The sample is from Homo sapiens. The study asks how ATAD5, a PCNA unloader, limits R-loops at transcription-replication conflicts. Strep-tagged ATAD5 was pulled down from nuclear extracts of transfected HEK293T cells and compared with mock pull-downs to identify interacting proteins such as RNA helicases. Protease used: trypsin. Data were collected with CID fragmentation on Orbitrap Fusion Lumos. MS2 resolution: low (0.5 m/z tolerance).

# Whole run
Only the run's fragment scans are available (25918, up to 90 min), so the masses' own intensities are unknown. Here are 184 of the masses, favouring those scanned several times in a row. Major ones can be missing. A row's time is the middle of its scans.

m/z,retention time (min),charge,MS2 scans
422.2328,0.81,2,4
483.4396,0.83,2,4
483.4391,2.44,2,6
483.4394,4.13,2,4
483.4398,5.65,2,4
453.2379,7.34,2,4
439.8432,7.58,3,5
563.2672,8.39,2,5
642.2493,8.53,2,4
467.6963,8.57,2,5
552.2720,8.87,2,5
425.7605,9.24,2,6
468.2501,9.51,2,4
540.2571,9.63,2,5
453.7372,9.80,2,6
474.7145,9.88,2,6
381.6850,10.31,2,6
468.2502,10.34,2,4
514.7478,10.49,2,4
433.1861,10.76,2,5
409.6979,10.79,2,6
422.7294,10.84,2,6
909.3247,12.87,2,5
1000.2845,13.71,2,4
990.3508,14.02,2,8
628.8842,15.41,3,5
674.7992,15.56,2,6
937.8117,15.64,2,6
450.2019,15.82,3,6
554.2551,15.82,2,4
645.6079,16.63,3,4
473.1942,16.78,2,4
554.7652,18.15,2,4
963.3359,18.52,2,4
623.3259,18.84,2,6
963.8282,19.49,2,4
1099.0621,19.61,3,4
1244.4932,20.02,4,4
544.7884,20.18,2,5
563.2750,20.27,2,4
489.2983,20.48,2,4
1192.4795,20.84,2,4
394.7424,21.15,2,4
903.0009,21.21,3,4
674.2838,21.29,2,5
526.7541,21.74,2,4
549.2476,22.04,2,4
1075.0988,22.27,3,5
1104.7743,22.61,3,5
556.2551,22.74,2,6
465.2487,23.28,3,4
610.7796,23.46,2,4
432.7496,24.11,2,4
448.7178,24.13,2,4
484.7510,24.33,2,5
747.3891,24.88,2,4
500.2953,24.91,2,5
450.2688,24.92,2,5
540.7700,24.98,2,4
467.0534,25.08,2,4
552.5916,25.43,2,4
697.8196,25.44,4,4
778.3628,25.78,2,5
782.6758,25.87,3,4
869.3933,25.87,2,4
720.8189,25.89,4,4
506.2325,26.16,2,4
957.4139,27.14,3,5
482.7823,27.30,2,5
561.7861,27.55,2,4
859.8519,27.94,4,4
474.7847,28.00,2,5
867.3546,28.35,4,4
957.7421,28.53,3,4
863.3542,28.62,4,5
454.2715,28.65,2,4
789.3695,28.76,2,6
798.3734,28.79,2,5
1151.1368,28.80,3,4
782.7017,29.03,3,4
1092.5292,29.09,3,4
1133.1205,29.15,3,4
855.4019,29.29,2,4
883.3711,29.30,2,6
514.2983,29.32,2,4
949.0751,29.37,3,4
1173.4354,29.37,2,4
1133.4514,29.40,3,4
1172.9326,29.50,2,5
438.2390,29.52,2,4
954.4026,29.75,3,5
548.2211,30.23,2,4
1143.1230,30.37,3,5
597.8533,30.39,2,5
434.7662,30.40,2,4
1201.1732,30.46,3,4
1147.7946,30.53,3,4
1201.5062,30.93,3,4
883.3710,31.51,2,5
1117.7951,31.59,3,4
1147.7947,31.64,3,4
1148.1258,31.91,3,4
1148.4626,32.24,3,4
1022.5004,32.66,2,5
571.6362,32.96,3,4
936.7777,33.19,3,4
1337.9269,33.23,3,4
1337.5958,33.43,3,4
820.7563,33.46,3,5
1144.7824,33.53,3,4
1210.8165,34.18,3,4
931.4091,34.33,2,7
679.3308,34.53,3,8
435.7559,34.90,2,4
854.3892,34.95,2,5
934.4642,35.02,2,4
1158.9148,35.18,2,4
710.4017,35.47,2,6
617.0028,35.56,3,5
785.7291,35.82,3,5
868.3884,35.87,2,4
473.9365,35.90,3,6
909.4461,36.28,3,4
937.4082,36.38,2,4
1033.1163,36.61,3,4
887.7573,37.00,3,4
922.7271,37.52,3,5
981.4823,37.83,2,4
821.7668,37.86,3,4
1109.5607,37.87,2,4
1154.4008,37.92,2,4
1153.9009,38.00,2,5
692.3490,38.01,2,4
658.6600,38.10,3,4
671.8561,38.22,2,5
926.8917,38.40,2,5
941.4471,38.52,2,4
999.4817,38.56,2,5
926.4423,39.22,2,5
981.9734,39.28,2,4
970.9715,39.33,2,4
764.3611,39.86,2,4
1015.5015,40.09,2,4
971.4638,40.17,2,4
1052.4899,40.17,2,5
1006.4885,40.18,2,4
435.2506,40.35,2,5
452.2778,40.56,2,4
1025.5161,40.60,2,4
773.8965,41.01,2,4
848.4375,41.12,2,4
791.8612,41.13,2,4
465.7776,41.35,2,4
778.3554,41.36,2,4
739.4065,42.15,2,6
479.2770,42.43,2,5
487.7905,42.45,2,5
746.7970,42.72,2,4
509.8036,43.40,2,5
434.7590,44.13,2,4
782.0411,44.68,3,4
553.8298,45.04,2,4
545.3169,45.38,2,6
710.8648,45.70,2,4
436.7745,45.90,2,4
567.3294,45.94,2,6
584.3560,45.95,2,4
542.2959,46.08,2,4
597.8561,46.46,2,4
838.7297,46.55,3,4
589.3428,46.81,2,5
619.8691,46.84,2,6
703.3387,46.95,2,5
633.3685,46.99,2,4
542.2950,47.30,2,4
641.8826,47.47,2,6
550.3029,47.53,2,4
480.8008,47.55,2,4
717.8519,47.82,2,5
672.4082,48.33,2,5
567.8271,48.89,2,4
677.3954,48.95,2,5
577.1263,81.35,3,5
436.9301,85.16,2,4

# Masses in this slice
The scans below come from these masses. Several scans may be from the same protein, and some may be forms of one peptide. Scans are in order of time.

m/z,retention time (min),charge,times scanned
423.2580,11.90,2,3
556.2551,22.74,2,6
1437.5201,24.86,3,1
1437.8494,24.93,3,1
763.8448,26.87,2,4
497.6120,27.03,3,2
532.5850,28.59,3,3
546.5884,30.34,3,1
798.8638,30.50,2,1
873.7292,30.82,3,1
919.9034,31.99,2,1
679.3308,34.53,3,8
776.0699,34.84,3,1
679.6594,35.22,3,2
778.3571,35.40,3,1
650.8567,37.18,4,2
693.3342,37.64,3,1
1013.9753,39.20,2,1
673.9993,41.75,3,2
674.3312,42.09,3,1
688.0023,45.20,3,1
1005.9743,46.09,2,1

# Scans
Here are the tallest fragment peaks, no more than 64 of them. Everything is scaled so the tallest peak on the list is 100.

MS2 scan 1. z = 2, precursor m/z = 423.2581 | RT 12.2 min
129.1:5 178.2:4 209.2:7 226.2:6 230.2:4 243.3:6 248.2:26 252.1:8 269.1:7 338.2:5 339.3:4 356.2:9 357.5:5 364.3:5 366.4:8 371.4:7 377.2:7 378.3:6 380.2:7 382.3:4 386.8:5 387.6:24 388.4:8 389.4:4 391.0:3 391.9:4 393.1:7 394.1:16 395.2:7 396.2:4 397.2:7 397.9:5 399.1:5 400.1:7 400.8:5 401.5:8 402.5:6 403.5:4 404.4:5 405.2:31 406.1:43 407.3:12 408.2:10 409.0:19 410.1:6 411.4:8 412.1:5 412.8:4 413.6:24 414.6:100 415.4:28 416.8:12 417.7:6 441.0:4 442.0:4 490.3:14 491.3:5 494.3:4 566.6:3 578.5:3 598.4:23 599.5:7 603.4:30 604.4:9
Rank 1: NKLLETK - fairly confident
Protein: Keratin, type II cuticular Hb6 (KRT86, O43790) (or a close relative), a common contaminant
Labelled peaks:
129.1 5 y1-H2O
178.2 4 ?
209.2 7 ?
226.2 6 ?
230.2 4 y2-H2O
243.3 6 b2
248.2 26 y2
252.1 8 ?
269.1 7 ?
338.2 5 b3-H2O
339.3 4 ?
356.2 9 b3
357.5 5 ?
364.3 5 ?
366.4 8 y6++
371.4 7 ?
377.2 7 y3
378.3 6 ?
380.2 7 ?
382.3 4 ?
386.8 5 ?
387.6 24 ?
388.4 8 ?
389.4 4 ?
391.0 3 ?
391.9 4 ?
393.1 7 ?
394.1 16 ?
395.2 7 ?
396.2 4 ?
397.2 7 ?
397.9 5 ?
399.1 5 ?
400.1 7 ?
400.8 5 ?
401.5 8 ?
402.5 6 ?
403.5 4 ?
404.4 5 ?
405.2 31 ?
406.1 43 ?
407.3 12 ?
408.2 10 ?
409.0 19 ?
410.1 6 ?
411.4 8 ?
412.1 5 ?
412.8 4 ?
413.6 24 ?
414.6 100 prec-H2O++
415.4 28 ?
416.8 12 ?
417.7 6 ?
441.0 4 ?
442.0 4 ?
490.3 14 y4
491.3 5 y4 M+1
494.3 4 ?
566.6 3 ?
578.5 3 ?
598.4 23 b5
599.5 7 b5 M+1
603.4 30 y5
604.4 9 y5 M+1

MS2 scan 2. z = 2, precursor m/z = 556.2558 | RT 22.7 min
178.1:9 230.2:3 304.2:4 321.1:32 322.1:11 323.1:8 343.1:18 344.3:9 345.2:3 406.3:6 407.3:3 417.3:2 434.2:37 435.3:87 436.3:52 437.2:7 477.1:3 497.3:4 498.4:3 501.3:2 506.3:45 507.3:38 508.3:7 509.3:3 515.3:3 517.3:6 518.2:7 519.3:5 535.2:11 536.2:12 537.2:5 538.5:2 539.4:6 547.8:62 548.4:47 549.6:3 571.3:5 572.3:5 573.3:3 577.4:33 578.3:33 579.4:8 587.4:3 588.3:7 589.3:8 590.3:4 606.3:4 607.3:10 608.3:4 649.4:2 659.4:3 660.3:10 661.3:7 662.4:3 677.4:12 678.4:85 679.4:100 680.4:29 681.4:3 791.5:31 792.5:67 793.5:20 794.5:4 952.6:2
Rank 1: C(+57.02)C(+57.02)ITAAPYR - confident
Protein: Keratin, type II cuticular Hb6 (KRT86, O43790) (or a close relative), a common contaminant
Labelled peaks:
178.1 9 ?
230.2 3 ?
304.2 4 ?
321.1 32 b2
322.1 11 ?
323.1 8 ?
343.1 18 ?
344.3 9 ?
345.2 3 ?
406.3 6 a3
407.3 3 ?
417.3 2 y3-H2O
434.2 37 b3
435.3 87 y3
436.3 52 ?
437.2 7 ?
477.1 3 ?
497.3 4 ?
498.4 3 ?
501.3 2 ?
506.3 45 y4
507.3 38 ?
508.3 7 ?
509.3 3 ?
515.3 3 ?
517.3 6 b4-H2O
518.2 7 ?
519.3 5 ?
535.2 11 b4
536.2 12 ?
537.2 5 ?
538.5 2 ?
539.4 6 ?
547.8 62 ?
548.4 47 ?
549.6 3 ?
571.3 5 ?
572.3 5 ?
573.3 3 ?
577.4 33 y5
578.3 33 ?
579.4 8 ?
587.4 3 ?
588.3 7 b5-H2O
589.3 8 ?
590.3 4 ?
606.3 4 b5
607.3 10 ?
608.3 4 ?
649.4 2 ?
659.4 3 ?
660.3 10 y6-H2O or b6-NH3
661.3 7 ?
662.4 3 ?
677.4 12 b6
678.4 85 y6
679.4 100 ?
680.4 29 ?
681.4 3 ?
791.5 31 y7
792.5 67 ?
793.5 20 ?
794.5 4 ?
952.6 2 ?

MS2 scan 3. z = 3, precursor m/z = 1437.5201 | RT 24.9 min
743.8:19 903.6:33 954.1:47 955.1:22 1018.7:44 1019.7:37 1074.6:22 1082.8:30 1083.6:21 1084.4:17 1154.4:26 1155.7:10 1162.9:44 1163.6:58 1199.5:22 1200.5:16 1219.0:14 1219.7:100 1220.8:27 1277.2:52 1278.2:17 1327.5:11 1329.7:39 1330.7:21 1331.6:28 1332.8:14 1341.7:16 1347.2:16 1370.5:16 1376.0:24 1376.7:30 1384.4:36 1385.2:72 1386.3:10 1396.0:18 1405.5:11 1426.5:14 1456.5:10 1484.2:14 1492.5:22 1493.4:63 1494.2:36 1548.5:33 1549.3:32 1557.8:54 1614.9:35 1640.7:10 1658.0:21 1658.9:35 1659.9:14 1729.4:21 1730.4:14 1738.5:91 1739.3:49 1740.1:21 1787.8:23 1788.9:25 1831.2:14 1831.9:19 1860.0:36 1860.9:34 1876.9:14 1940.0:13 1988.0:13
Rank 1: VSSC(+57.02)C(+57.02)GSVC(+57.02)SDQGC(+57.02)SQDLC(+57.02)QETC(+57.02)C(+57.02)RPSC(+57.02)C(+57.02)QTTC(+57.02)C(+57.02)R - fairly confident
Protein: Keratin-associated protein 4-7 (KRTAP4-7, Q9BYR0) (or a close relative), a common contaminant
Labelled peaks:
743.8 19 ?
903.6 33 y13++
954.1 47 y14++
955.1 22 ?
1018.7 44 y15++
1019.7 37 ?
1074.6 22 b19++
1082.8 30 ?
1083.6 21 ?
1084.4 17 ?
1154.4 26 ?
1155.7 10 ?
1162.9 44 y17++
1163.6 58 ?
1199.5 22 b11
1200.5 16 b11 M+1
1219.0 14 y18++
1219.7 100 ?
1220.8 27 ?
1277.2 52 ?
1278.2 17 ?
1327.5 11 b12
1329.7 39 y10
1330.7 21 y10 M+1
1331.6 28 y20-H2O++
1332.8 14 ?
1341.7 16 ?
1347.2 16 ?
1370.5 16 ?
1376.0 24 ?
1376.7 30 ?
1384.4 36 b13 or y21++
1385.2 72 ?
1386.3 10 ?
1396.0 18 ?
1405.5 11 ?
1426.5 14 ?
1456.5 10 ?
1484.2 14 ?
1492.5 22 y23++
1493.4 63 ?
1494.2 36 ?
1548.5 33 ?
1549.3 32 ?
1557.8 54 ?
1614.9 35 ?
1640.7 10 ?
1658.0 21 y26++
1658.9 35 ?
1659.9 14 ?
1729.4 21 ?
1730.4 14 ?
1738.5 91 ?
1739.3 49 ?
1740.1 21 ?
1787.8 23 ?
1788.9 25 ?
1831.2 14 y29++
1831.9 19 ?
1860.0 36 ?
1860.9 34 ?
1876.9 14 ?
1940.0 13 ?
1988.0 13 ?

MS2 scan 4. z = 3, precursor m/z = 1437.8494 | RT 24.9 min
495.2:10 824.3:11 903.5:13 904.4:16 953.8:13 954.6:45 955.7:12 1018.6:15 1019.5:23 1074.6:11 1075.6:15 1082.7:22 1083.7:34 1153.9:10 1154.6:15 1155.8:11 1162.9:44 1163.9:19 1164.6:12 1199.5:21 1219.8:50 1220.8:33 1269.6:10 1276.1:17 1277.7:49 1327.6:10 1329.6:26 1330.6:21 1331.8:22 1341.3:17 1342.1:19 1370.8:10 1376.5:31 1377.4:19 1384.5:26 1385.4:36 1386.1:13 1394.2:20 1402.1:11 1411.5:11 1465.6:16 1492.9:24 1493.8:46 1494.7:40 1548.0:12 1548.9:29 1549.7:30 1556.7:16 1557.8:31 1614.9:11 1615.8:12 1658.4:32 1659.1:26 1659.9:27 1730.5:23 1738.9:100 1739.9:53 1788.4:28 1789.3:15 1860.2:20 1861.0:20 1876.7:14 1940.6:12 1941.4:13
Relative to scan 3, the neutral mass is about 0.99 Da heavier. The peaks in common include scan 3's b19++, y10, y13++, y14++, y15++, y17++, y23++ and y26++.
Rank 1: VSSC(+57.02)C(+57.02)GSVC(+57.02)SDQGC(+57.02)SQDLC(+57.02)Q(+0.98)ETC(+57.02)C(+57.02)RPSC(+57.02)C(+57.02)QTTC(+57.02)C(+57.02)R - tentative; VSSC(+57.02)C(+57.02)GSVC(+57.02)SDQGC(+57.02)SQDLC(+57.02)QETC(+57.02)C(+57.02)RPSC(+57.02)C(+57.02)Q(+0.98)TTC(+57.02)C(+57.02)R - doubtful
Positional isomers that this scan does not fully resolve.
Protein: Keratin-associated protein 4-7 (KRTAP4-7, Q9BYR0) (or a close relative), a common contaminant, if the peptide is right
Labelled peaks, taking the likeliest candidate:
495.2 10 y3
824.3 11 ?
903.5 13 y13++
904.4 16 ?
953.8 13 y14++
954.6 45 ?
955.7 12 ?
1018.6 15 y15++
1019.5 23 ?
1074.6 11 b19++
1075.6 15 ?
1082.7 22 ?
1083.7 34 ?
1153.9 10 ?
1154.6 15 ?
1155.8 11 ?
1162.9 44 y17++
1163.9 19 ?
1164.6 12 ?
1199.5 21 b11
1219.8 50 y18++
1220.8 33 ?
1269.6 10 ?
1276.1 17 ?
1277.7 49 ?
1327.6 10 b12
1329.6 26 y10
1330.6 21 y10 M+1
1331.8 22 ?
1341.3 17 y20++
1342.1 19 ?
1370.8 10 ?
1376.5 31 ?
1377.4 19 ?
1384.5 26 b13 or y21++
1385.4 36 ?
1386.1 13 ?
1394.2 20 ?
1402.1 11 ?
1411.5 11 ?
1465.6 16 ?
1492.9 24 y23++
1493.8 46 ?
1494.7 40 ?
1548.0 12 y24-H2O++
1548.9 29 ?
1549.7 30 ?
1556.7 16 ?
1557.8 31 ?
1614.9 11 y25++
1615.8 12 ?
1658.4 32 y26++
1659.1 26 ?
1659.9 27 ?
1730.5 23 ?
1738.9 100 ?
1739.9 53 ?
1788.4 28 ?
1789.3 15 ?
1860.2 20 ?
1861.0 20 ?
1876.7 14 ?
1940.6 12 ?
1941.4 13 ?

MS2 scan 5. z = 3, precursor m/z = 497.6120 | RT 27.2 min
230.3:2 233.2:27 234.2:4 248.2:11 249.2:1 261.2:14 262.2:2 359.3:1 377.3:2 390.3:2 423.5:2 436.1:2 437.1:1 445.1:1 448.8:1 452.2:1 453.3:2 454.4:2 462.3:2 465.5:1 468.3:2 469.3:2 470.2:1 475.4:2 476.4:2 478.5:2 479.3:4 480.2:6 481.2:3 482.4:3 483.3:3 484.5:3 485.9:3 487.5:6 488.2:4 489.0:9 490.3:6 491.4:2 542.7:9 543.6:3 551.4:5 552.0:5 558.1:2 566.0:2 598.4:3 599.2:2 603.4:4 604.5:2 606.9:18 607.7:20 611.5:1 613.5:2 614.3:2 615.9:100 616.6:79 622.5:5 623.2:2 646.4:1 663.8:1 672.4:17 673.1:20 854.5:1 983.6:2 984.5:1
Compared with scan 1, the neutral mass is about 645.31 Da heavier. Shared peaks include that scan's y2, y3 and y5.
Rank 1: FLEQQNKLLETK - confident
Protein: Keratin, type II cuticular Hb6 (KRT86, O43790) (or a close relative), a common contaminant
Labelled peaks:
230.3 2 ?
233.2 27 a2
234.2 4 ?
248.2 11 y2
249.2 1 ?
261.2 14 b2
262.2 2 ?
359.3 1 ?
377.3 2 y3
390.3 2 b3
423.5 2 ?
436.1 2 ?
437.1 1 ?
445.1 1 ?
448.8 1 ?
452.2 1 ?
453.3 2 ?
454.4 2 ?
462.3 2 ?
465.5 1 ?
468.3 2 ?
469.3 2 ?
470.2 1 ?
475.4 2 ?
476.4 2 ?
478.5 2 ?
479.3 4 ?
480.2 6 ?
481.2 3 ?
482.4 3 ?
483.3 3 ?
484.5 3 ?
485.9 3 ?
487.5 6 y8++
488.2 4 ?
489.0 9 ?
490.3 6 ?
491.4 2 ?
542.7 9 y9-H2O++ or y9-NH3++
543.6 3 ?
551.4 5 y9++
552.0 5 ?
558.1 2 ?
566.0 2 ?
598.4 3 ?
599.2 2 ?
603.4 4 y5
604.5 2 y5 M+1
606.9 18 y10-H2O++
607.7 20 y10-NH3++
611.5 1 ?
613.5 2 ?
614.3 2 ?
615.9 100 y10++
616.6 79 ?
622.5 5 b10++
623.2 2 ?
646.4 1 ?
663.8 1 ?
672.4 17 y11++
673.1 20 b11++
854.5 1 ?
983.6 2 b8-H2O
984.5 1 b8-H2O M+1

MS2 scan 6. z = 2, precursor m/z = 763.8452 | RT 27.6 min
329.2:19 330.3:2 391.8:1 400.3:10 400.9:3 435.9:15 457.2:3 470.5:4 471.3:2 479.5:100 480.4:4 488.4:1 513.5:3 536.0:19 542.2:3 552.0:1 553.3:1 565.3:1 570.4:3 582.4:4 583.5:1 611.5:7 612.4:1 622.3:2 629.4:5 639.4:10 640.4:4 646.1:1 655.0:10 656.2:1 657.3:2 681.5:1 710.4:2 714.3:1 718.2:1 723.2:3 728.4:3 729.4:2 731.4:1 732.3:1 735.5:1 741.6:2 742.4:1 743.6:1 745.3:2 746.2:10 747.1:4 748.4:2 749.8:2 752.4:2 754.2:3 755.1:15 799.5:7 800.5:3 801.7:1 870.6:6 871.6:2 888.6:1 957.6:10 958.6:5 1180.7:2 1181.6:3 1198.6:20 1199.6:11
Rank 1: AFSC(+47.98)ISAC(+57.02)GPRPGR - fairly confident
Protein: Keratin, type II cuticular Hb6 (KRT86, O43790) (or a close relative), a common contaminant
Labelled peaks:
329.2 19 y3
330.3 2 ?
391.8 1 ?
400.3 10 y7++
400.9 3 ?
435.9 15 y8++
457.2 3 b4
470.5 4 ?
471.3 2 ?
479.5 100 y9++
480.4 4 ?
488.4 1 ?
513.5 3 ?
536.0 19 y10++
542.2 3 ?
552.0 1 ?
553.3 1 ?
565.3 1 ?
570.4 3 b5
582.4 4 y5
583.5 1 y5 M+1
611.5 7 y11++
612.4 1 ?
622.3 2 ?
629.4 5 a6
639.4 10 y6
640.4 4 y6 M+1
646.1 1 ?
655.0 10 y12++
656.2 1 ?
657.3 2 b6
681.5 1 ?
710.4 2 ?
714.3 1 ?
718.2 1 ?
723.2 3 ?
728.4 3 b7
729.4 2 b7 M+1
731.4 1 ?
732.3 1 ?
735.5 1 ?
741.6 2 ?
742.4 1 ?
743.6 1 ?
745.3 2 ?
746.2 10 ?
747.1 4 ?
748.4 2 ?
749.8 2 ?
752.4 2 ?
754.2 3 ?
755.1 15 prec-H2O++
799.5 7 y7
800.5 3 y7 M+1
801.7 1 ?
870.6 6 y8
871.6 2 y8 M+1
888.6 1 ?
957.6 10 y9
958.6 5 y9 M+1
1180.7 2 ?
1181.6 3 b11-NH3
1198.6 20 b11
1199.6 11 b11 M+1

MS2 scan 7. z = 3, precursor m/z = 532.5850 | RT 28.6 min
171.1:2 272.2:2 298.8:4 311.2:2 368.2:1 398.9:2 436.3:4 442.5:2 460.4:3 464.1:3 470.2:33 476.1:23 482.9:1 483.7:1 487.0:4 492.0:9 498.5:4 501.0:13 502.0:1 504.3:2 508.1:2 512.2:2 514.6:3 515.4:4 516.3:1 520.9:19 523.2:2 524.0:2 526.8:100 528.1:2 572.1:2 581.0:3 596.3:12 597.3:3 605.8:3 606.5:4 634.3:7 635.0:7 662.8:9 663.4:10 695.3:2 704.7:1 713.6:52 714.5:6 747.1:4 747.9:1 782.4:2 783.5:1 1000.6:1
Rank 1: GLTGGFGSHSVC(+57.02)GGFR - confident
Protein: Keratin, type II cuticular Hb6 (KRT86, O43790) (or a close relative), a common contaminant
Labelled peaks:
171.1 2 b2
272.2 2 b3
298.8 4 y5++
311.2 2 b4-H2O
368.2 1 ?
398.9 2 ?
436.3 4 y4
442.5 2 ?
460.4 3 y8++
464.1 3 ?
470.2 33 y14-H2O+++
476.1 23 y14+++
482.9 1 ?
483.7 1 ?
487.0 4 ?
492.0 9 b11-H2O++
498.5 4 ?
501.0 13 b11++
502.0 1 ?
504.3 2 ?
508.1 2 ?
512.2 2 ?
514.6 3 ?
515.4 4 b6-H2O
516.3 1 b6-H2O M+1
520.9 19 ?
523.2 2 ?
524.0 2 ?
526.8 100 prec-H2O+++
528.1 2 ?
572.1 2 ?
581.0 3 b12++
596.3 12 y5
597.3 3 y5 M+1
605.8 3 y11++
606.5 4 ?
634.3 7 y12++
635.0 7 ?
662.8 9 y13++
663.4 10 ?
695.3 2 ?
704.7 1 ?
713.6 52 y14++
714.5 6 ?
747.1 4 ?
747.9 1 ?
782.4 2 y7
783.5 1 y7 M+1
1000.6 1 ?

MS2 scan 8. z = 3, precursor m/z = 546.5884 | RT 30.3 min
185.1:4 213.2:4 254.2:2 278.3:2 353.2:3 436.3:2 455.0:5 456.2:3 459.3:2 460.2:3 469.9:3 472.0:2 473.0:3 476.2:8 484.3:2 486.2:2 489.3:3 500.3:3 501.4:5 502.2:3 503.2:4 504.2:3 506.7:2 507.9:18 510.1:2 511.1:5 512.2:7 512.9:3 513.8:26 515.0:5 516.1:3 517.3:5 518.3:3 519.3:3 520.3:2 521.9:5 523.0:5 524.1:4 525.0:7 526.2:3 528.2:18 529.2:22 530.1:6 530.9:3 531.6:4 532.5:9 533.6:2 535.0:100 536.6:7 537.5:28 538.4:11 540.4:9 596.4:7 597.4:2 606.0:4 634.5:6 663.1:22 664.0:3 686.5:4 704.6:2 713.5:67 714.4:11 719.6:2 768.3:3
Compared with scan 7, the neutral mass is about 42.01 Da heavier. Shared peaks include scan 7's y4, y5, y13++ and y14++. Shifted by that mass: that scan's b2 to 213.2.
Rank 1: (+42.01)-GLTGGFGSHSVC(+57.02)GGFR - leaning
Protein: Keratin, type II cuticular Hb6 (KRT86, O43790) (or a close relative), a common contaminant, if the peptide is right
Labelled peaks:
185.1 4 a2
213.2 4 b2
254.2 2 ?
278.3 2 ?
353.2 3 ?
436.3 2 y4
455.0 5 ?
456.2 3 ?
459.3 2 ?
460.2 3 ?
469.9 3 ?
472.0 2 ?
473.0 3 ?
476.2 8 ?
484.3 2 ?
486.2 2 ?
489.3 3 ?
500.3 3 ?
501.4 5 ?
502.2 3 ?
503.2 4 ?
504.2 3 ?
506.7 2 ?
507.9 18 ?
510.1 2 ?
511.1 5 ?
512.2 7 ?
512.9 3 ?
513.8 26 y15+++
515.0 5 ?
516.1 3 ?
517.3 5 ?
518.3 3 ?
519.3 3 ?
520.3 2 ?
521.9 5 ?
523.0 5 ?
524.1 4 ?
525.0 7 ?
526.2 3 ?
528.2 18 ?
529.2 22 ?
530.1 6 ?
530.9 3 ?
531.6 4 ?
532.5 9 y10++
533.6 2 ?
535.0 100 ?
536.6 7 ?
537.5 28 ?
538.4 11 ?
540.4 9 ?
596.4 7 y5
597.4 2 y5 M+1
606.0 4 ?
634.5 6 ?
663.1 22 y13++
664.0 3 ?
686.5 4 ?
704.6 2 ?
713.5 67 y14++
714.4 11 ?
719.6 2 ?
768.3 3 ?

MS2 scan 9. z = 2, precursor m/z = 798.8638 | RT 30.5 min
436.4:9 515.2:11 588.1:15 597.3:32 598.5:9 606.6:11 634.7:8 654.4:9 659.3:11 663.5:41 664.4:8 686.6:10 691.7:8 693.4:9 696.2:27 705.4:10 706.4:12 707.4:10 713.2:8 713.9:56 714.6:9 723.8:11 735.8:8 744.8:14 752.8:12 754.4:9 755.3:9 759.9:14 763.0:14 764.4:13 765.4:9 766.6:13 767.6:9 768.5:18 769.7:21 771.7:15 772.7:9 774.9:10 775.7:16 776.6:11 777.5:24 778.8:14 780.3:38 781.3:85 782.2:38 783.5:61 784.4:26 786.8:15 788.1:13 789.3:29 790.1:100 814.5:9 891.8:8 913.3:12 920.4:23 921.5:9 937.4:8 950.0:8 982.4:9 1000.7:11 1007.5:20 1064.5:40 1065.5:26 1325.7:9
Rank 1: unidentified

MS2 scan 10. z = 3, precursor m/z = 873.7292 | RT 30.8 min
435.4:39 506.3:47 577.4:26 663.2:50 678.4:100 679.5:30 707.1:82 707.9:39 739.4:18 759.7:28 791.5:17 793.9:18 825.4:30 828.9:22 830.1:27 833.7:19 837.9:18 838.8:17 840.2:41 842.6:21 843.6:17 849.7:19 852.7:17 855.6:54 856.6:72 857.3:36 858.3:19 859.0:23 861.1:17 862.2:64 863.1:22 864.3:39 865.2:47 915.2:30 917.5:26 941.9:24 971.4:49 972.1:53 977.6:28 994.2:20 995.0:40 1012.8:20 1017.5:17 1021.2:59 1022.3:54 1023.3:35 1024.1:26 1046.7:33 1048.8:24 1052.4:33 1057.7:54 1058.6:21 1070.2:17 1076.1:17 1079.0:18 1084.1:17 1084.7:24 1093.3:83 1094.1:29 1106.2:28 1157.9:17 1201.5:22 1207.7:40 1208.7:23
Against scan 2, this peptide measures about 1507.67 Da heavier. Recurring here: that scan's y3, y4, y5, y6 and y7.
Rank 1: AFSC(+57.02)ISAC(+57.02)GPRPGRC(+47.98)C(+57.02)ITAAPYR - fairly confident
Protein: Keratin, type II cuticular Hb6 (KRT86, O43790) (or a close relative), a common contaminant
Labelled peaks:
435.4 39 y3
506.3 47 y4
577.4 26 y5
663.2 50 ?
678.4 100 y6
679.5 30 y6 M+1
707.1 82 y12++
707.9 39 ?
739.4 18 ?
759.7 28 b14++
791.5 17 y7
793.9 18 ?
825.4 30 ?
828.9 22 ?
830.1 27 ?
833.7 19 y14++
837.9 18 ?
838.8 17 ?
840.2 41 ?
842.6 21 ?
843.6 17 ?
849.7 19 ?
852.7 17 ?
855.6 54 ?
856.6 72 ?
857.3 36 ?
858.3 19 ?
859.0 23 ?
861.1 17 ?
862.2 64 y15++
863.1 22 ?
864.3 39 ?
865.2 47 ?
915.2 30 b16++
917.5 26 ?
941.9 24 y16++
971.4 49 b17++
972.1 53 ?
977.6 28 y17++
994.2 20 ?
995.0 40 ?
1012.8 20 ?
1017.5 17 ?
1021.2 59 y18++
1022.3 54 ?
1023.3 35 ?
1024.1 26 ?
1046.7 33 ?
1048.8 24 ?
1052.4 33 ?
1057.7 54 b19++
1058.6 21 ?
1070.2 17 ?
1076.1 17 ?
1079.0 18 ?
1084.1 17 b20-H2O++
1084.7 24 ?
1093.3 83 b20++
1094.1 29 ?
1106.2 28 ?
1157.9 17 y20++
1201.5 22 y21++
1207.7 40 b11
1208.7 23 b11 M+1

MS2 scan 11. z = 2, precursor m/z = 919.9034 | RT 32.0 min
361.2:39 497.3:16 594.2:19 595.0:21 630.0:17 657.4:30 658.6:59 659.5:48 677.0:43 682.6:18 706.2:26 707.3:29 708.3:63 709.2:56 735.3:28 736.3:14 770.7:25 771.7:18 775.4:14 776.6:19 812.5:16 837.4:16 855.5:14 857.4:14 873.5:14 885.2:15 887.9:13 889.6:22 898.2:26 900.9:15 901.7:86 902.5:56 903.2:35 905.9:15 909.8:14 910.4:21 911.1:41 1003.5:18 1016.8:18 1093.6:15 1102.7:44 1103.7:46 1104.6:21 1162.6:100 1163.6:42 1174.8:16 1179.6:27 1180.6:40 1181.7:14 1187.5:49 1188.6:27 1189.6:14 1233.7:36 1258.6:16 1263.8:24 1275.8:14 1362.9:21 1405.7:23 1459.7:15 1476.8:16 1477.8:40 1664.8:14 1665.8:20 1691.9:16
Relative to scan 2, the neutral mass is about 727.30 Da heavier. Shifted by that mass: that scan's y3 to 1162.6 (y9 here), y4 to 1233.7 (y10 here), y6 to 1405.7 (y12 here).
Rank 1: C(+57.02)C(+57.02)ITAAPYRGISC(+47.98)YR - fairly confident
Protein: Keratin, type II cuticular Hb6 (KRT86, O43790) (or a close relative), a common contaminant
Labelled peaks:
361.2 39 ?
497.3 16 ?
594.2 19 ?
595.0 21 ?
630.0 17 ?
657.4 30 ?
658.6 59 ?
659.5 48 ?
677.0 43 ?
682.6 18 ?
706.2 26 ?
707.3 29 ?
708.3 63 ?
709.2 56 ?
735.3 28 ?
736.3 14 ?
770.7 25 ?
771.7 18 ?
775.4 14 ?
776.6 19 ?
812.5 16 ?
837.4 16 ?
855.5 14 ?
857.4 14 ?
873.5 14 ?
885.2 15 ?
887.9 13 ?
889.6 22 ?
898.2 26 ?
900.9 15 ?
901.7 86 ?
902.5 56 y7
903.2 35 ?
905.9 15 ?
909.8 14 ?
910.4 21 ?
911.1 41 prec-H2O++
1003.5 18 ?
1016.8 18 ?
1093.6 15 b9
1102.7 44 ?
1103.7 46 ?
1104.6 21 ?
1162.6 100 y9
1163.6 42 y9 M+1
1174.8 16 ?
1179.6 27 ?
1180.6 40 ?
1181.7 14 ?
1187.5 49 ?
1188.6 27 ?
1189.6 14 ?
1233.7 36 y10
1258.6 16 ?
1263.8 24 b11
1275.8 14 ?
1362.9 21 ?
1405.7 23 y12
1459.7 15 ?
1476.8 16 ?
1477.8 40 ?
1664.8 14 b14
1665.8 20 ?
1691.9 16 ?

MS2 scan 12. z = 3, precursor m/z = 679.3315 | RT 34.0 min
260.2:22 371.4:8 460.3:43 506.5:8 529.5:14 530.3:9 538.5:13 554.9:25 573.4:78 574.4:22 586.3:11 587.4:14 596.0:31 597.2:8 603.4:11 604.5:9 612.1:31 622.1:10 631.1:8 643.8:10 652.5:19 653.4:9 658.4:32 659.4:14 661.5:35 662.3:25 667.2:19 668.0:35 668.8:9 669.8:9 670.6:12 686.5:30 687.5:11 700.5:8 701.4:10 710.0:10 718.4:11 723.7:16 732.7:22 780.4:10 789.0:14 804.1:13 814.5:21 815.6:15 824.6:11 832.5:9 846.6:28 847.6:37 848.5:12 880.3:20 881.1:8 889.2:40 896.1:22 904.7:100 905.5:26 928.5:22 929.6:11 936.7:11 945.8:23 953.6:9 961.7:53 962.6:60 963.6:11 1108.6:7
Rank 1: LDNSRDLNM(+15.99)DC(+57.02)IIAEIK - confident
Protein: Keratin, type II cuticular Hb6 (KRT86, O43790) (or a close relative), a common contaminant
Labelled peaks:
260.2 22 y2
371.4 8 ?
460.3 43 y4
506.5 8 ?
529.5 14 ?
530.3 9 ?
538.5 13 b9++
554.9 25 y9++
573.4 78 y5
574.4 22 y5 M+1
586.3 11 b5
587.4 14 ?
596.0 31 b10++
597.2 8 ?
603.4 11 ?
604.5 9 ?
612.1 31 y10++
622.1 10 ?
631.1 8 ?
643.8 10 ?
652.5 19 ?
653.4 9 ?
658.4 32 ?
659.4 14 ?
661.5 35 ?
662.3 25 ?
667.2 19 ?
668.0 35 ?
668.8 9 ?
669.8 9 ?
670.6 12 ?
686.5 30 y6
687.5 11 y6 M+1
700.5 8 ?
701.4 10 b6
710.0 10 ?
718.4 11 ?
723.7 16 ?
732.7 22 b12++
780.4 10 ?
789.0 14 b13++
804.1 13 y13++
814.5 21 b7
815.6 15 ?
824.6 11 b14++
832.5 9 ?
846.6 28 y7
847.6 37 y14++
848.5 12 ?
880.3 20 ?
881.1 8 ?
889.2 40 b15++
896.1 22 ?
904.7 100 y15++
905.5 26 ?
928.5 22 b8
929.6 11 b8 M+1
936.7 11 ?
945.8 23 b16++
953.6 9 ?
961.7 53 y8
962.6 60 ?
963.6 11 ?
1108.6 7 y9

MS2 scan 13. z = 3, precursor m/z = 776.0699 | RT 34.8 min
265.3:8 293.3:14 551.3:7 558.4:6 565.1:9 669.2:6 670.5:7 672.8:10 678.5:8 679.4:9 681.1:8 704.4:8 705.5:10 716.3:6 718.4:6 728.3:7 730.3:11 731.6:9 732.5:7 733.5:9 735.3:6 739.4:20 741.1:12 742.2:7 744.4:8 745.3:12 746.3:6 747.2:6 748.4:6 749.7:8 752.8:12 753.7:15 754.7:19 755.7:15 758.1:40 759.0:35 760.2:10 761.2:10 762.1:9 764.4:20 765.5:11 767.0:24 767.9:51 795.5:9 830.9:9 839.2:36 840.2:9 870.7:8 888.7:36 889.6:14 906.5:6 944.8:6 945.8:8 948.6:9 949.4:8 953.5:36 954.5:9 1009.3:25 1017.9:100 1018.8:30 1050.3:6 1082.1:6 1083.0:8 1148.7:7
Rank 1: YEEEVSLRATAENEFVALKK - confident
Protein: Keratin, type II cuticular Hb6 (KRT86, O43790) (or a close relative), a common contaminant
Labelled peaks:
265.3 8 ?
293.3 14 ?
551.3 7 b4
558.4 6 y5
565.1 9 ?
669.2 6 ?
670.5 7 ?
672.8 10 ?
678.5 8 ?
679.4 9 ?
681.1 8 ?
704.4 8 ?
705.5 10 y6
716.3 6 ?
718.4 6 ?
728.3 7 ?
730.3 11 ?
731.6 9 ?
732.5 7 ?
733.5 9 ?
735.3 6 ?
739.4 20 y13++
741.1 12 ?
742.2 7 ?
744.4 8 ?
745.3 12 ?
746.3 6 ?
747.2 6 ?
748.4 6 ?
749.7 8 ?
752.8 12 ?
753.7 15 ?
754.7 19 ?
755.7 15 ?
758.1 40 ?
759.0 35 ?
760.2 10 ?
761.2 10 ?
762.1 9 ?
764.4 20 ?
765.5 11 ?
767.0 24 ?
767.9 51 ?
795.5 9 y14++
830.9 9 ?
839.2 36 y15++
840.2 9 ?
870.7 8 ?
888.7 36 y16++
889.6 14 ?
906.5 6 ?
944.8 6 ?
945.8 8 ?
948.6 9 y8
949.4 8 ?
953.5 36 ?
954.5 9 ?
1009.3 25 ?
1017.9 100 y18++
1018.8 30 ?
1050.3 6 ?
1082.1 6 ?
1083.0 8 ?
1148.7 7 y10

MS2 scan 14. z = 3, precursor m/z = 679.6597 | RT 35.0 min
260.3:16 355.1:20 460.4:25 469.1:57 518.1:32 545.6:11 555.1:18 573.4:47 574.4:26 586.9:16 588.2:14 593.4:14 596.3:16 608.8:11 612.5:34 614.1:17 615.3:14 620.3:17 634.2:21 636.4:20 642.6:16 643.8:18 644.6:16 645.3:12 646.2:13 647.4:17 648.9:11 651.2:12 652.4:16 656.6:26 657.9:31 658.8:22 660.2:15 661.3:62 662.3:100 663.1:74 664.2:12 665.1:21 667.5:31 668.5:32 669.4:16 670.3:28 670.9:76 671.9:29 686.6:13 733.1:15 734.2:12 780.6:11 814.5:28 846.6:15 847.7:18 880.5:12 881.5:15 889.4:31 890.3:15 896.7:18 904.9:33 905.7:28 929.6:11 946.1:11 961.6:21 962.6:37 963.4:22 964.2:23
Relative to scan 12, the neutral mass is about 0.98 Da heavier. Shared peaks include that scan's y4, y5, y6, y7, y8, y9++, y10++ and y15++.
Rank 1: LDNSRDLN(+0.98)M(+15.99)DC(+57.02)IIAEIK - fairly confident; LDN(+0.98)SRDLNM(+15.99)DC(+57.02)IIAEIK - doubtful
Positional isomers that this scan does not fully resolve.
Protein: Keratin, type II cuticular Hb6 (KRT86, O43790) (or a close relative), a common contaminant
Labelled peaks, taking the likeliest candidate:
260.3 16 y2
355.1 20 ?
460.4 25 y4
469.1 57 ?
518.1 32 ?
545.6 11 ?
555.1 18 y9++
573.4 47 y5
574.4 26 ?
586.9 16 ?
588.2 14 ?
593.4 14 ?
596.3 16 b10++
608.8 11 ?
612.5 34 y10++
614.1 17 ?
615.3 14 ?
620.3 17 ?
634.2 21 ?
636.4 20 ?
642.6 16 ?
643.8 18 ?
644.6 16 ?
645.3 12 ?
646.2 13 ?
647.4 17 ?
648.9 11 ?
651.2 12 ?
652.4 16 ?
656.6 26 ?
657.9 31 ?
658.8 22 ?
660.2 15 ?
661.3 62 ?
662.3 100 ?
663.1 74 ?
664.2 12 ?
665.1 21 ?
667.5 31 b11-H2O++
668.5 32 ?
669.4 16 ?
670.3 28 ?
670.9 76 ?
671.9 29 ?
686.6 13 y6
733.1 15 b12++
734.2 12 ?
780.6 11 ?
814.5 28 b7
846.6 15 y7
847.7 18 ?
880.5 12 ?
881.5 15 ?
889.4 31 b15++
890.3 15 ?
896.7 18 ?
904.9 33 y15++
905.7 28 ?
929.6 11 b8
946.1 11 b16++
961.6 21 y8
962.6 37 y16++
963.4 22 ?
964.2 23 ?

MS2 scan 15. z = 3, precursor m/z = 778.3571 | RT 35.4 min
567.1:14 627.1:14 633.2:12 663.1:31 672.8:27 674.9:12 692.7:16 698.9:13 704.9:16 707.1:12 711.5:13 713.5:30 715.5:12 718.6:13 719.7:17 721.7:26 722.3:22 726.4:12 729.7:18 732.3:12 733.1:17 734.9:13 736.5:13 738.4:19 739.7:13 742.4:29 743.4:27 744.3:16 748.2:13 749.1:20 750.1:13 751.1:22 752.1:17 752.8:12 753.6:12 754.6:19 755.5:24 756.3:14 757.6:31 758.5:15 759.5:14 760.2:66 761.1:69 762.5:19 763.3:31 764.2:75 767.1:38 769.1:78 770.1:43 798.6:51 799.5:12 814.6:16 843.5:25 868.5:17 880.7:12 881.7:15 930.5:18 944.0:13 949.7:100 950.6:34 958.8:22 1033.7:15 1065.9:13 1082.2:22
Rank 1: no reliable match

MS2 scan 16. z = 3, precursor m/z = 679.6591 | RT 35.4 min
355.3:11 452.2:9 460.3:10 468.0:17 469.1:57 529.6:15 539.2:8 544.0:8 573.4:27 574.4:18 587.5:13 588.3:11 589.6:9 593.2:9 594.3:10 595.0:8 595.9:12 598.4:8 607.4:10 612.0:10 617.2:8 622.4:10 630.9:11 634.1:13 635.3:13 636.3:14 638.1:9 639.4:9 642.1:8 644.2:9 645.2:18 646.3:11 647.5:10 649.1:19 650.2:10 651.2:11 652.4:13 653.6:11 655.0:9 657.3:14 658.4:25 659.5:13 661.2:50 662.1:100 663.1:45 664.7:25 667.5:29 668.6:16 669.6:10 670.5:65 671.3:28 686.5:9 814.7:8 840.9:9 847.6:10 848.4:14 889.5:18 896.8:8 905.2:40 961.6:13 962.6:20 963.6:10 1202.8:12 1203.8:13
Same precursor as scan 14 and at about the same time. The peaks in common include scan 14's b7, b15++, y4, y5, y6, y8, y15++ and y16++.
Rank 1: LDNSRDLN(+0.98)M(+15.99)DC(+57.02)IIAEIK - tentative; LDN(+0.98)SRDLNM(+15.99)DC(+57.02)IIAEIK - doubtful
Positional isomers that this scan does not fully resolve.
Protein: Keratin, type II cuticular Hb6 (KRT86, O43790) (or a close relative), a common contaminant
Labelled peaks, taking the likeliest candidate:
355.3 11 ?
452.2 9 ?
460.3 10 y4
468.0 17 ?
469.1 57 ?
529.6 15 ?
539.2 8 ?
544.0 8 ?
573.4 27 y5
574.4 18 ?
587.5 13 ?
588.3 11 ?
589.6 9 ?
593.2 9 ?
594.3 10 ?
595.0 8 ?
595.9 12 ?
598.4 8 ?
607.4 10 ?
612.0 10 ?
617.2 8 ?
622.4 10 ?
630.9 11 ?
634.1 13 ?
635.3 13 ?
636.3 14 ?
638.1 9 ?
639.4 9 ?
642.1 8 ?
644.2 9 ?
645.2 18 ?
646.3 11 ?
647.5 10 ?
649.1 19 ?
650.2 10 ?
651.2 11 ?
652.4 13 ?
653.6 11 ?
655.0 9 ?
657.3 14 ?
658.4 25 ?
659.5 13 ?
661.2 50 ?
662.1 100 ?
663.1 45 ?
664.7 25 ?
667.5 29 ?
668.6 16 ?
669.6 10 ?
670.5 65 ?
671.3 28 ?
686.5 9 y6
814.7 8 b7
840.9 9 ?
847.6 10 ?
848.4 14 y14++
889.5 18 b15++
896.8 8 ?
905.2 40 y15++
961.6 13 y8
962.6 20 y16++
963.6 10 ?
1202.8 12 ?
1203.8 13 ?

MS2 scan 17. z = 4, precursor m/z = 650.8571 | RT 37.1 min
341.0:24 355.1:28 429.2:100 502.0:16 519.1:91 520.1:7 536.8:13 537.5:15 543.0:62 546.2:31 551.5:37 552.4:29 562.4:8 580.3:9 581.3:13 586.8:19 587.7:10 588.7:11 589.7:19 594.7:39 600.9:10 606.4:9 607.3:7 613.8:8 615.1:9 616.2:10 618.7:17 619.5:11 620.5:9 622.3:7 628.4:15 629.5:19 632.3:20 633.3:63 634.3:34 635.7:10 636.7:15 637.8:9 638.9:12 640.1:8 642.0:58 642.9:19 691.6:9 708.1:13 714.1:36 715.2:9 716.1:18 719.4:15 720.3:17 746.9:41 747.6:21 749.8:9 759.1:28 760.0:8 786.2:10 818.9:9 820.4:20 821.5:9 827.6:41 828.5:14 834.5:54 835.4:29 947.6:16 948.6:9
Rank 1: RLYEEEIRVLQSHISDTSVVVK - confident
Protein: Keratin, type II cuticular Hb6 (KRT86, O43790) (or a close relative), a common contaminant
Labelled peaks:
341.0 24 ?
355.1 28 ?
429.2 100 ?
502.0 16 ?
519.1 91 ?
520.1 7 ?
536.8 13 ?
537.5 15 ?
543.0 62 y10++
546.2 31 ?
551.5 37 ?
552.4 29 ?
562.4 8 b4
580.3 9 ?
581.3 13 ?
586.8 19 ?
587.7 10 ?
588.7 11 ?
589.7 19 ?
594.7 39 y16+++ or b9++
600.9 10 ?
606.4 9 ?
607.3 7 ?
613.8 8 ?
615.1 9 ?
616.2 10 ?
618.7 17 ?
619.5 11 ?
620.5 9 ?
622.3 7 ?
628.4 15 ?
629.5 19 ?
632.3 20 y6
633.3 63 ?
634.3 34 ?
635.7 10 ?
636.7 15 ?
637.8 9 ?
638.9 12 ?
640.1 8 ?
642.0 58 ?
642.9 19 ?
691.6 9 ?
708.1 13 ?
714.1 36 ?
715.2 9 ?
716.1 18 ?
719.4 15 ?
720.3 17 ?
746.9 41 ?
747.6 21 ?
749.8 9 ?
759.1 28 b12++
760.0 8 ?
786.2 10 ?
818.9 9 ?
820.4 20 b6
821.5 9 b6 M+1
827.6 41 b13++
828.5 14 ?
834.5 54 y8
835.4 29 y8 M+1
947.6 16 y9
948.6 9 y9 M+1

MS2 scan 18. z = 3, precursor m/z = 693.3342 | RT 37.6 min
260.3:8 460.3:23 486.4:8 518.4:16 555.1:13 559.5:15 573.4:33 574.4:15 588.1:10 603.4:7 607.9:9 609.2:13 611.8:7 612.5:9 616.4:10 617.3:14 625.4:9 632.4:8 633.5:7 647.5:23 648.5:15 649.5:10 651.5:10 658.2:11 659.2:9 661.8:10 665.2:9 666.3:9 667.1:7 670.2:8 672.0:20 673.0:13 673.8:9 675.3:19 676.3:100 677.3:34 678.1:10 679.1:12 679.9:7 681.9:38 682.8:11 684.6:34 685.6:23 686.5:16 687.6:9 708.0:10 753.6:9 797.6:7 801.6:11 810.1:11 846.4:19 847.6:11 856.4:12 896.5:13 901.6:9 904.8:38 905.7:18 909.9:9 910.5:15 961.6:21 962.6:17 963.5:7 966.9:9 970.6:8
Relative to scan 12, the neutral mass is about 42.01 Da heavier. Shared peaks include that scan's y4, y5, y6, y7, y8, y9++, y10++ and y15++. Shifted by that mass, divided by the ion's charge: that scan's b7 to 856.4, b12++ to 753.6, b13++ to 810.1, b15++ to 909.9.
Rank 1: (+42.01)-LDNSRDLNM(+15.99)DC(+57.02)IIAEIK - leaning
Protein: Keratin, type II cuticular Hb6 (KRT86, O43790) (or a close relative), a common contaminant, if the peptide is right
Labelled peaks:
260.3 8 y2
460.3 23 y4
486.4 8 ?
518.4 16 ?
555.1 13 y9++
559.5 15 ?
573.4 33 y5
574.4 15 y5 M+1
588.1 10 ?
603.4 7 ?
607.9 9 ?
609.2 13 ?
611.8 7 y10++
612.5 9 ?
616.4 10 ?
617.3 14 ?
625.4 9 ?
632.4 8 ?
633.5 7 ?
647.5 23 ?
648.5 15 ?
649.5 10 ?
651.5 10 ?
658.2 11 ?
659.2 9 ?
661.8 10 ?
665.2 9 ?
666.3 9 ?
667.1 7 ?
670.2 8 ?
672.0 20 ?
673.0 13 ?
673.8 9 ?
675.3 19 ?
676.3 100 ?
677.3 34 ?
678.1 10 ?
679.1 12 ?
679.9 7 ?
681.9 38 ?
682.8 11 ?
684.6 34 ?
685.6 23 ?
686.5 16 y6
687.6 9 ?
708.0 10 ?
753.6 9 b12++
797.6 7 ?
801.6 11 ?
810.1 11 b13++
846.4 19 y7
847.6 11 ?
856.4 12 b7
896.5 13 ?
901.6 9 ?
904.8 38 y15++
905.7 18 ?
909.9 9 b15++
910.5 15 ?
961.6 21 y8
962.6 17 ?
963.5 7 ?
966.9 9 ?
970.6 8 ?

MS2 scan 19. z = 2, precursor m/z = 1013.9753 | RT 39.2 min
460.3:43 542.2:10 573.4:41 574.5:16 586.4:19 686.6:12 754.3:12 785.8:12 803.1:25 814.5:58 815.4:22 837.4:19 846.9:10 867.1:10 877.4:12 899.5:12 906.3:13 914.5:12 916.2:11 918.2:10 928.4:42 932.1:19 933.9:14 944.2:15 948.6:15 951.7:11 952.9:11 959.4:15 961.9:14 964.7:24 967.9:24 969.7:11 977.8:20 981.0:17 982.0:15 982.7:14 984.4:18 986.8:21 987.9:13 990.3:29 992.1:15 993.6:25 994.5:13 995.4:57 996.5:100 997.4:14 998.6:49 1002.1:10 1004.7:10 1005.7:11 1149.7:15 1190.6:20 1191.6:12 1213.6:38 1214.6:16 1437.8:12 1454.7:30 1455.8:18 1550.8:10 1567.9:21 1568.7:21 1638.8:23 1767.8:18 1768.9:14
Relative to scan 12, this peptide measures about 9.04 Da lighter. Shared peaks include scan 12's b5, b7, b8, y4, y5 and y6.
Rank 1: LDNSRDLNM(+15.99)DC(+47.98)IIAEIK - fairly confident
Protein: Keratin, type II cuticular Hb6 (KRT86, O43790) (or a close relative), a common contaminant
Labelled peaks:
460.3 43 y4
542.2 10 ?
573.4 41 y5
574.5 16 y5 M+1
586.4 19 b5
686.6 12 y6
754.3 12 ?
785.8 12 ?
803.1 25 ?
814.5 58 b7
815.4 22 b7 M+1
837.4 19 ?
846.9 10 ?
867.1 10 ?
877.4 12 ?
899.5 12 ?
906.3 13 ?
914.5 12 ?
916.2 11 ?
918.2 10 ?
928.4 42 b8
932.1 19 ?
933.9 14 ?
944.2 15 ?
948.6 15 ?
951.7 11 ?
952.9 11 ?
959.4 15 ?
961.9 14 ?
964.7 24 ?
967.9 24 ?
969.7 11 ?
977.8 20 ?
981.0 17 ?
982.0 15 ?
982.7 14 ?
984.4 18 ?
986.8 21 ?
987.9 13 ?
990.3 29 ?
992.1 15 ?
993.6 25 ?
994.5 13 ?
995.4 57 ?
996.5 100 ?
997.4 14 ?
998.6 49 ?
1002.1 10 ?
1004.7 10 ?
1005.7 11 ?
1149.7 15 ?
1190.6 20 b10
1191.6 12 b10 M+1
1213.6 38 y10
1214.6 16 y10 M+1
1437.8 12 ?
1454.7 30 b12
1455.8 18 b12 M+1
1550.8 10 b13-NH3
1567.9 21 b13
1568.7 21 b13 M+1
1638.8 23 b14
1767.8 18 b15
1768.9 14 b15 M+1

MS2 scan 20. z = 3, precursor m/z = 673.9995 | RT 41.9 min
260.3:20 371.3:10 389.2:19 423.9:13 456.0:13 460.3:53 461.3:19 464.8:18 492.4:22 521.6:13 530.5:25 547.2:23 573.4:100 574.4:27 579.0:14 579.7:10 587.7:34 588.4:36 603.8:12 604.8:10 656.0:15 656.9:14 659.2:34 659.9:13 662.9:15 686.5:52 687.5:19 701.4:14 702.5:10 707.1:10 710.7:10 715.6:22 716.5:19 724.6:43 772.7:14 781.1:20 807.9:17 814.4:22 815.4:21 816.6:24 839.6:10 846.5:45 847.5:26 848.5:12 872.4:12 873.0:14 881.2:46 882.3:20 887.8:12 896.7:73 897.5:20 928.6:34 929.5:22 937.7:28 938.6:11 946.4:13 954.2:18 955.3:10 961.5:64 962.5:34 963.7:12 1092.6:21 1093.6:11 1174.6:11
Relative to scan 12, the neutral mass is about 16.00 Da lighter. Recurring here: that scan's b6, b7, y2, y4, y5, y6, y7 and y8. Shifted by that mass, divided by the ion's charge: scan 12's b9++ to 530.5, b10++ to 587.7, b12++ to 724.6, b13++ to 781.1, b14++ to 816.6.
Rank 1: LDNSRDLNMDC(+57.02)IIAEIK - confident
Protein: Keratin, type II cuticular Hb6 (KRT86, O43790) (or a close relative), a common contaminant
Labelled peaks:
260.3 20 y2
371.3 10 y3-H2O
389.2 19 y3
423.9 13 y7++
456.0 13 ?
460.3 53 y4
461.3 19 y4 M+1
464.8 18 b8++
492.4 22 ?
521.6 13 ?
530.5 25 b9++
547.2 23 ?
573.4 100 y5
574.4 27 y5 M+1
579.0 14 ?
579.7 10 ?
587.7 34 b10++
588.4 36 ?
603.8 12 y10++
604.8 10 ?
656.0 15 ?
656.9 14 ?
659.2 34 ?
659.9 13 ?
662.9 15 ?
686.5 52 y6
687.5 19 y6 M+1
701.4 14 b6
702.5 10 ?
707.1 10 ?
710.7 10 ?
715.6 22 ?
716.5 19 ?
724.6 43 b12++
772.7 14 ?
781.1 20 b13++
807.9 17 ?
814.4 22 b7
815.4 21 ?
816.6 24 b14++
839.6 10 y14++
846.5 45 y7
847.5 26 y7 M+1
848.5 12 ?
872.4 12 ?
873.0 14 ?
881.2 46 b15++
882.3 20 ?
887.8 12 ?
896.7 73 y15++
897.5 20 ?
928.6 34 b8 or b16-H2O++
929.5 22 ?
937.7 28 b16++
938.6 11 ?
946.4 13 ?
954.2 18 y16++
955.3 10 ?
961.5 64 y8
962.5 34 y8 M+1
963.7 12 ?
1092.6 21 y9
1093.6 11 y9 M+1
1174.6 11 b10

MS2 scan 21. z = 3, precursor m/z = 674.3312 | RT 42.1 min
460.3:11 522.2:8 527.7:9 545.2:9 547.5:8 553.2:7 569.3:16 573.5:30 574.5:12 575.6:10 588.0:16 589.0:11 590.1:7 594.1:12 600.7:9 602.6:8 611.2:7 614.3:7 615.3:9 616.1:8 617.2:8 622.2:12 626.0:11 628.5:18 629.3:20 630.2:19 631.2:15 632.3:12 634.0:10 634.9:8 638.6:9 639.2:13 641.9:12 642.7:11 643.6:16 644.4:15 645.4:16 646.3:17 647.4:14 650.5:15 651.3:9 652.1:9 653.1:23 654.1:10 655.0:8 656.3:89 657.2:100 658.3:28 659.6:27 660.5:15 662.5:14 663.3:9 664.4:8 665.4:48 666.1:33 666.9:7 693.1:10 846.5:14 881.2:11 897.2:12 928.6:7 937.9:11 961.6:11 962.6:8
Rank 1: LDNSRDLNMDC(+57.02)IIAEIK at M+1 - doubtful; LDNSRDLN(+0.98)MDC(+57.02)IIAEIK - doubtful; LDNSR(+0.98)DLNMDC(+57.02)IIAEIK - doubtful
Protein: Keratin, type II cuticular Hb6 (KRT86, O43790) (or a close relative), a common contaminant, if the peptide is right
Labelled peaks, taking the likeliest candidate:
460.3 11 y4
522.2 8 ?
527.7 9 ?
545.2 9 ?
547.5 8 ?
553.2 7 ?
569.3 16 ?
573.5 30 y5
574.5 12 y5 M+1
575.6 10 ?
588.0 16 b10++
589.0 11 ?
590.1 7 ?
594.1 12 ?
600.7 9 ?
602.6 8 ?
611.2 7 ?
614.3 7 ?
615.3 9 ?
616.1 8 ?
617.2 8 ?
622.2 12 ?
626.0 11 ?
628.5 18 ?
629.3 20 ?
630.2 19 ?
631.2 15 ?
632.3 12 ?
634.0 10 ?
634.9 8 ?
638.6 9 ?
639.2 13 ?
641.9 12 ?
642.7 11 ?
643.6 16 ?
644.4 15 ?
645.4 16 ?
646.3 17 ?
647.4 14 ?
650.5 15 ?
651.3 9 ?
652.1 9 ?
653.1 23 ?
654.1 10 ?
655.0 8 ?
656.3 89 ?
657.2 100 ?
658.3 28 ?
659.6 27 ?
660.5 15 ?
662.5 14 ?
663.3 9 ?
664.4 8 ?
665.4 48 ?
666.1 33 ?
666.9 7 ?
693.1 10 ?
846.5 14 y7
881.2 11 b15++
897.2 12 ?
928.6 7 ?
937.9 11 ?
961.6 11 y8
962.6 8 y8 M+1

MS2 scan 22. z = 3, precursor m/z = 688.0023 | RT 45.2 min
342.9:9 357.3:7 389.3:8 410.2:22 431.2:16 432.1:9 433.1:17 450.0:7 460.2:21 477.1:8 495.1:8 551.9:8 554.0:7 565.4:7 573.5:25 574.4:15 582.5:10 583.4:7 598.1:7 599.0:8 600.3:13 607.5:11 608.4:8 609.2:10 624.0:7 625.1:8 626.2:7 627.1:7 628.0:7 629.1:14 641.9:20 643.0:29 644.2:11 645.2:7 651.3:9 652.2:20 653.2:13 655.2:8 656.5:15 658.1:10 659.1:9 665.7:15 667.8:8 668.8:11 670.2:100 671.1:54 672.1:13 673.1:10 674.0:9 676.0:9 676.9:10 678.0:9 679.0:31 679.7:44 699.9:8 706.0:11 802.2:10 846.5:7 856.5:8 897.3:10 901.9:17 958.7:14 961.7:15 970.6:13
Against scan 20, the neutral mass is about 42.01 Da heavier. Shared peaks include scan 20's y3, y4, y5, y7 and y8. Shifted by that mass, divided by the ion's charge: that scan's b7 to 856.5, b10++ to 609.2, b13++ to 802.2, b15++ to 901.9, b16++ to 958.7.
Rank 1: (+42.01)-LDNSRDLNMDC(+57.02)IIAEIK - leaning
Protein: Keratin, type II cuticular Hb6 (KRT86, O43790) (or a close relative), a common contaminant, if the peptide is right
Labelled peaks:
342.9 9 ?
357.3 7 a3
389.3 8 y3
410.2 22 ?
431.2 16 ?
432.1 9 ?
433.1 17 ?
450.0 7 ?
460.2 21 y4
477.1 8 ?
495.1 8 ?
551.9 8 ?
554.0 7 ?
565.4 7 ?
573.5 25 y5
574.4 15 ?
582.5 10 ?
583.4 7 ?
598.1 7 ?
599.0 8 ?
600.3 13 ?
607.5 11 ?
608.4 8 ?
609.2 10 b10++
624.0 7 ?
625.1 8 ?
626.2 7 ?
627.1 7 ?
628.0 7 ?
629.1 14 ?
641.9 20 ?
643.0 29 ?
644.2 11 ?
645.2 7 ?
651.3 9 ?
652.2 20 ?
653.2 13 ?
655.2 8 ?
656.5 15 ?
658.1 10 ?
659.1 9 ?
665.7 15 ?
667.8 8 ?
668.8 11 ?
670.2 100 ?
671.1 54 ?
672.1 13 ?
673.1 10 ?
674.0 9 ?
676.0 9 ?
676.9 10 ?
678.0 9 ?
679.0 31 ?
679.7 44 ?
699.9 8 ?
706.0 11 ?
802.2 10 b13++
846.5 7 y7
856.5 8 b7
897.3 10 ?
901.9 17 b15++
958.7 14 b16++
961.7 15 y8
970.6 13 b8

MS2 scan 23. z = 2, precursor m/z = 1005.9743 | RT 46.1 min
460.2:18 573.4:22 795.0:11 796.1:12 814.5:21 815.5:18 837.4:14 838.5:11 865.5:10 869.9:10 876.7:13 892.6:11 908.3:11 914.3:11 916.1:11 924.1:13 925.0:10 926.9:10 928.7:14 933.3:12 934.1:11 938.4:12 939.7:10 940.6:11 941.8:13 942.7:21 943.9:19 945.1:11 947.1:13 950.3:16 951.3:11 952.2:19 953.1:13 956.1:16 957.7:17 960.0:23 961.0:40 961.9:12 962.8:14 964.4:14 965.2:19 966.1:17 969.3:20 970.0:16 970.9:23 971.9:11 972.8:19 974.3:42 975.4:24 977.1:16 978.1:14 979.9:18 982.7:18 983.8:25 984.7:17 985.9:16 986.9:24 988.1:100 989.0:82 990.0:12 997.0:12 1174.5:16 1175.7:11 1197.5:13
Rank 1: LDNSRDLNMDC(+47.98)IIAEIK - tentative
Protein: Keratin, type II cuticular Hb6 (KRT86, O43790) (or a close relative), a common contaminant, if the peptide is right
Labelled peaks:
460.2 18 y4
573.4 22 y5
795.0 11 ?
796.1 12 ?
814.5 21 b7
815.5 18 ?
837.4 14 y7
838.5 11 ?
865.5 10 ?
869.9 10 ?
876.7 13 ?
892.6 11 ?
908.3 11 ?
914.3 11 ?
916.1 11 ?
924.1 13 ?
925.0 10 ?
926.9 10 ?
928.7 14 ?
933.3 12 ?
934.1 11 ?
938.4 12 ?
939.7 10 ?
940.6 11 ?
941.8 13 ?
942.7 21 ?
943.9 19 ?
945.1 11 ?
947.1 13 ?
950.3 16 ?
951.3 11 ?
952.2 19 ?
953.1 13 ?
956.1 16 ?
957.7 17 ?
960.0 23 ?
961.0 40 ?
961.9 12 ?
962.8 14 ?
964.4 14 ?
965.2 19 ?
966.1 17 ?
969.3 20 ?
970.0 16 ?
970.9 23 ?
971.9 11 ?
972.8 19 ?
974.3 42 ?
975.4 24 ?
977.1 16 ?
978.1 14 ?
979.9 18 ?
982.7 18 ?
983.8 25 ?
984.7 17 ?
985.9 16 ?
986.9 24 ?
988.1 100 ?
989.0 82 ?
990.0 12 ?
997.0 12 prec-H2O++
1174.5 16 b10
1175.7 11 b10 M+1
1197.5 13 y10

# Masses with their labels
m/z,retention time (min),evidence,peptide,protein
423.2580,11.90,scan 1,NKLLETK,"KRT86 (or a close relative), a contaminant"
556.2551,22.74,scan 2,C(+57.02)C(+57.02)ITAAPYR,"KRT86 (or a close relative), a contaminant"
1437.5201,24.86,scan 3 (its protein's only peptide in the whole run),VSSC(+57.02)C(+57.02)GSVC(+57.02)SDQGC(+57.02)SQDLC(+57.02)QETC(+57.02)C(+57.02)RPSC(+57.02)C(+57.02)QTTC(+57.02)C(+57.02)R,"KRTAP4-7 (or a close relative), a contaminant (rests on one peptide)"
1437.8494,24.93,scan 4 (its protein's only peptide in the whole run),VSSC(+57.02)C(+57.02)GSVC(+57.02)SDQGC(+57.02)SQDLC(+57.02)Q(+0.98)ETC(+57.02)C(+57.02)RPSC(+57.02)C(+57.02)QTTC(+57.02)C(+57.02)R (uncertain),"KRTAP4-7 (or a close relative), a contaminant, if the peptide is right (rests on one peptide)"
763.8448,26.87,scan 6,AFSC(+47.98)ISAC(+57.02)GPRPGR,"KRT86 (or a close relative), a contaminant"
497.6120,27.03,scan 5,FLEQQNKLLETK,"KRT86 (or a close relative), a contaminant"
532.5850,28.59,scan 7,GLTGGFGSHSVC(+57.02)GGFR,"KRT86 (or a close relative), a contaminant"
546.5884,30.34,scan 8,(+42.01)-GLTGGFGSHSVC(+57.02)GGFR (uncertain),"KRT86 (or a close relative), a contaminant, if the peptide is right"
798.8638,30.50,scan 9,not assigned,-
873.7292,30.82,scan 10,AFSC(+57.02)ISAC(+57.02)GPRPGRC(+47.98)C(+57.02)ITAAPYR,"KRT86 (or a close relative), a contaminant"
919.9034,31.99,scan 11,C(+57.02)C(+57.02)ITAAPYRGISC(+47.98)YR,"KRT86 (or a close relative), a contaminant"
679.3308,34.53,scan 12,LDNSRDLNM(+15.99)DC(+57.02)IIAEIK,"KRT86 (or a close relative), a contaminant"
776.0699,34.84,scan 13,YEEEVSLRATAENEFVALKK,"KRT86 (or a close relative), a contaminant"
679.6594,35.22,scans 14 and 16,LDNSRDLN(+0.98)M(+15.99)DC(+57.02)IIAEIK (site uncertain),"KRT86 (or a close relative), a contaminant"
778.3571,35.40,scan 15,not assigned,-
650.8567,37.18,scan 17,RLYEEEIRVLQSHISDTSVVVK,"KRT86 (or a close relative), a contaminant"
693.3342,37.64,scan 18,(+42.01)-LDNSRDLNM(+15.99)DC(+57.02)IIAEIK (uncertain),"KRT86 (or a close relative), a contaminant, if the peptide is right"
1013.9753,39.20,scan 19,LDNSRDLNM(+15.99)DC(+47.98)IIAEIK,"KRT86 (or a close relative), a contaminant"
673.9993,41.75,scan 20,LDNSRDLNMDC(+57.02)IIAEIK,"KRT86 (or a close relative), a contaminant"
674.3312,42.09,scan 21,LDNSRDLNMDC(+57.02)IIAEIK at M+1 (only a guess),"KRT86 (or a close relative), a contaminant, if the peptide is right"
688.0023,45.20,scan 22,(+42.01)-LDNSRDLNMDC(+57.02)IIAEIK (uncertain),"KRT86 (or a close relative), a contaminant, if the peptide is right"
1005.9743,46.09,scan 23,LDNSRDLNMDC(+47.98)IIAEIK (only a guess),"KRT86 (or a close relative), a contaminant, if the peptide is right"

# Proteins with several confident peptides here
- Scans 1, 2, 5, 6, 7, 10, 11, 12, 13, 14, 16, 17, 19 and 20: 10 peptides of Keratin, type II cuticular Hb6 (KRT86, O43790), a common contaminant. These scans cover residues 11-55, 126-137, 194-213 and 241-279 of its 486 residues. Each could also come from a close relative. Scans 8, 18, 21, 22 and 23 may belong here too.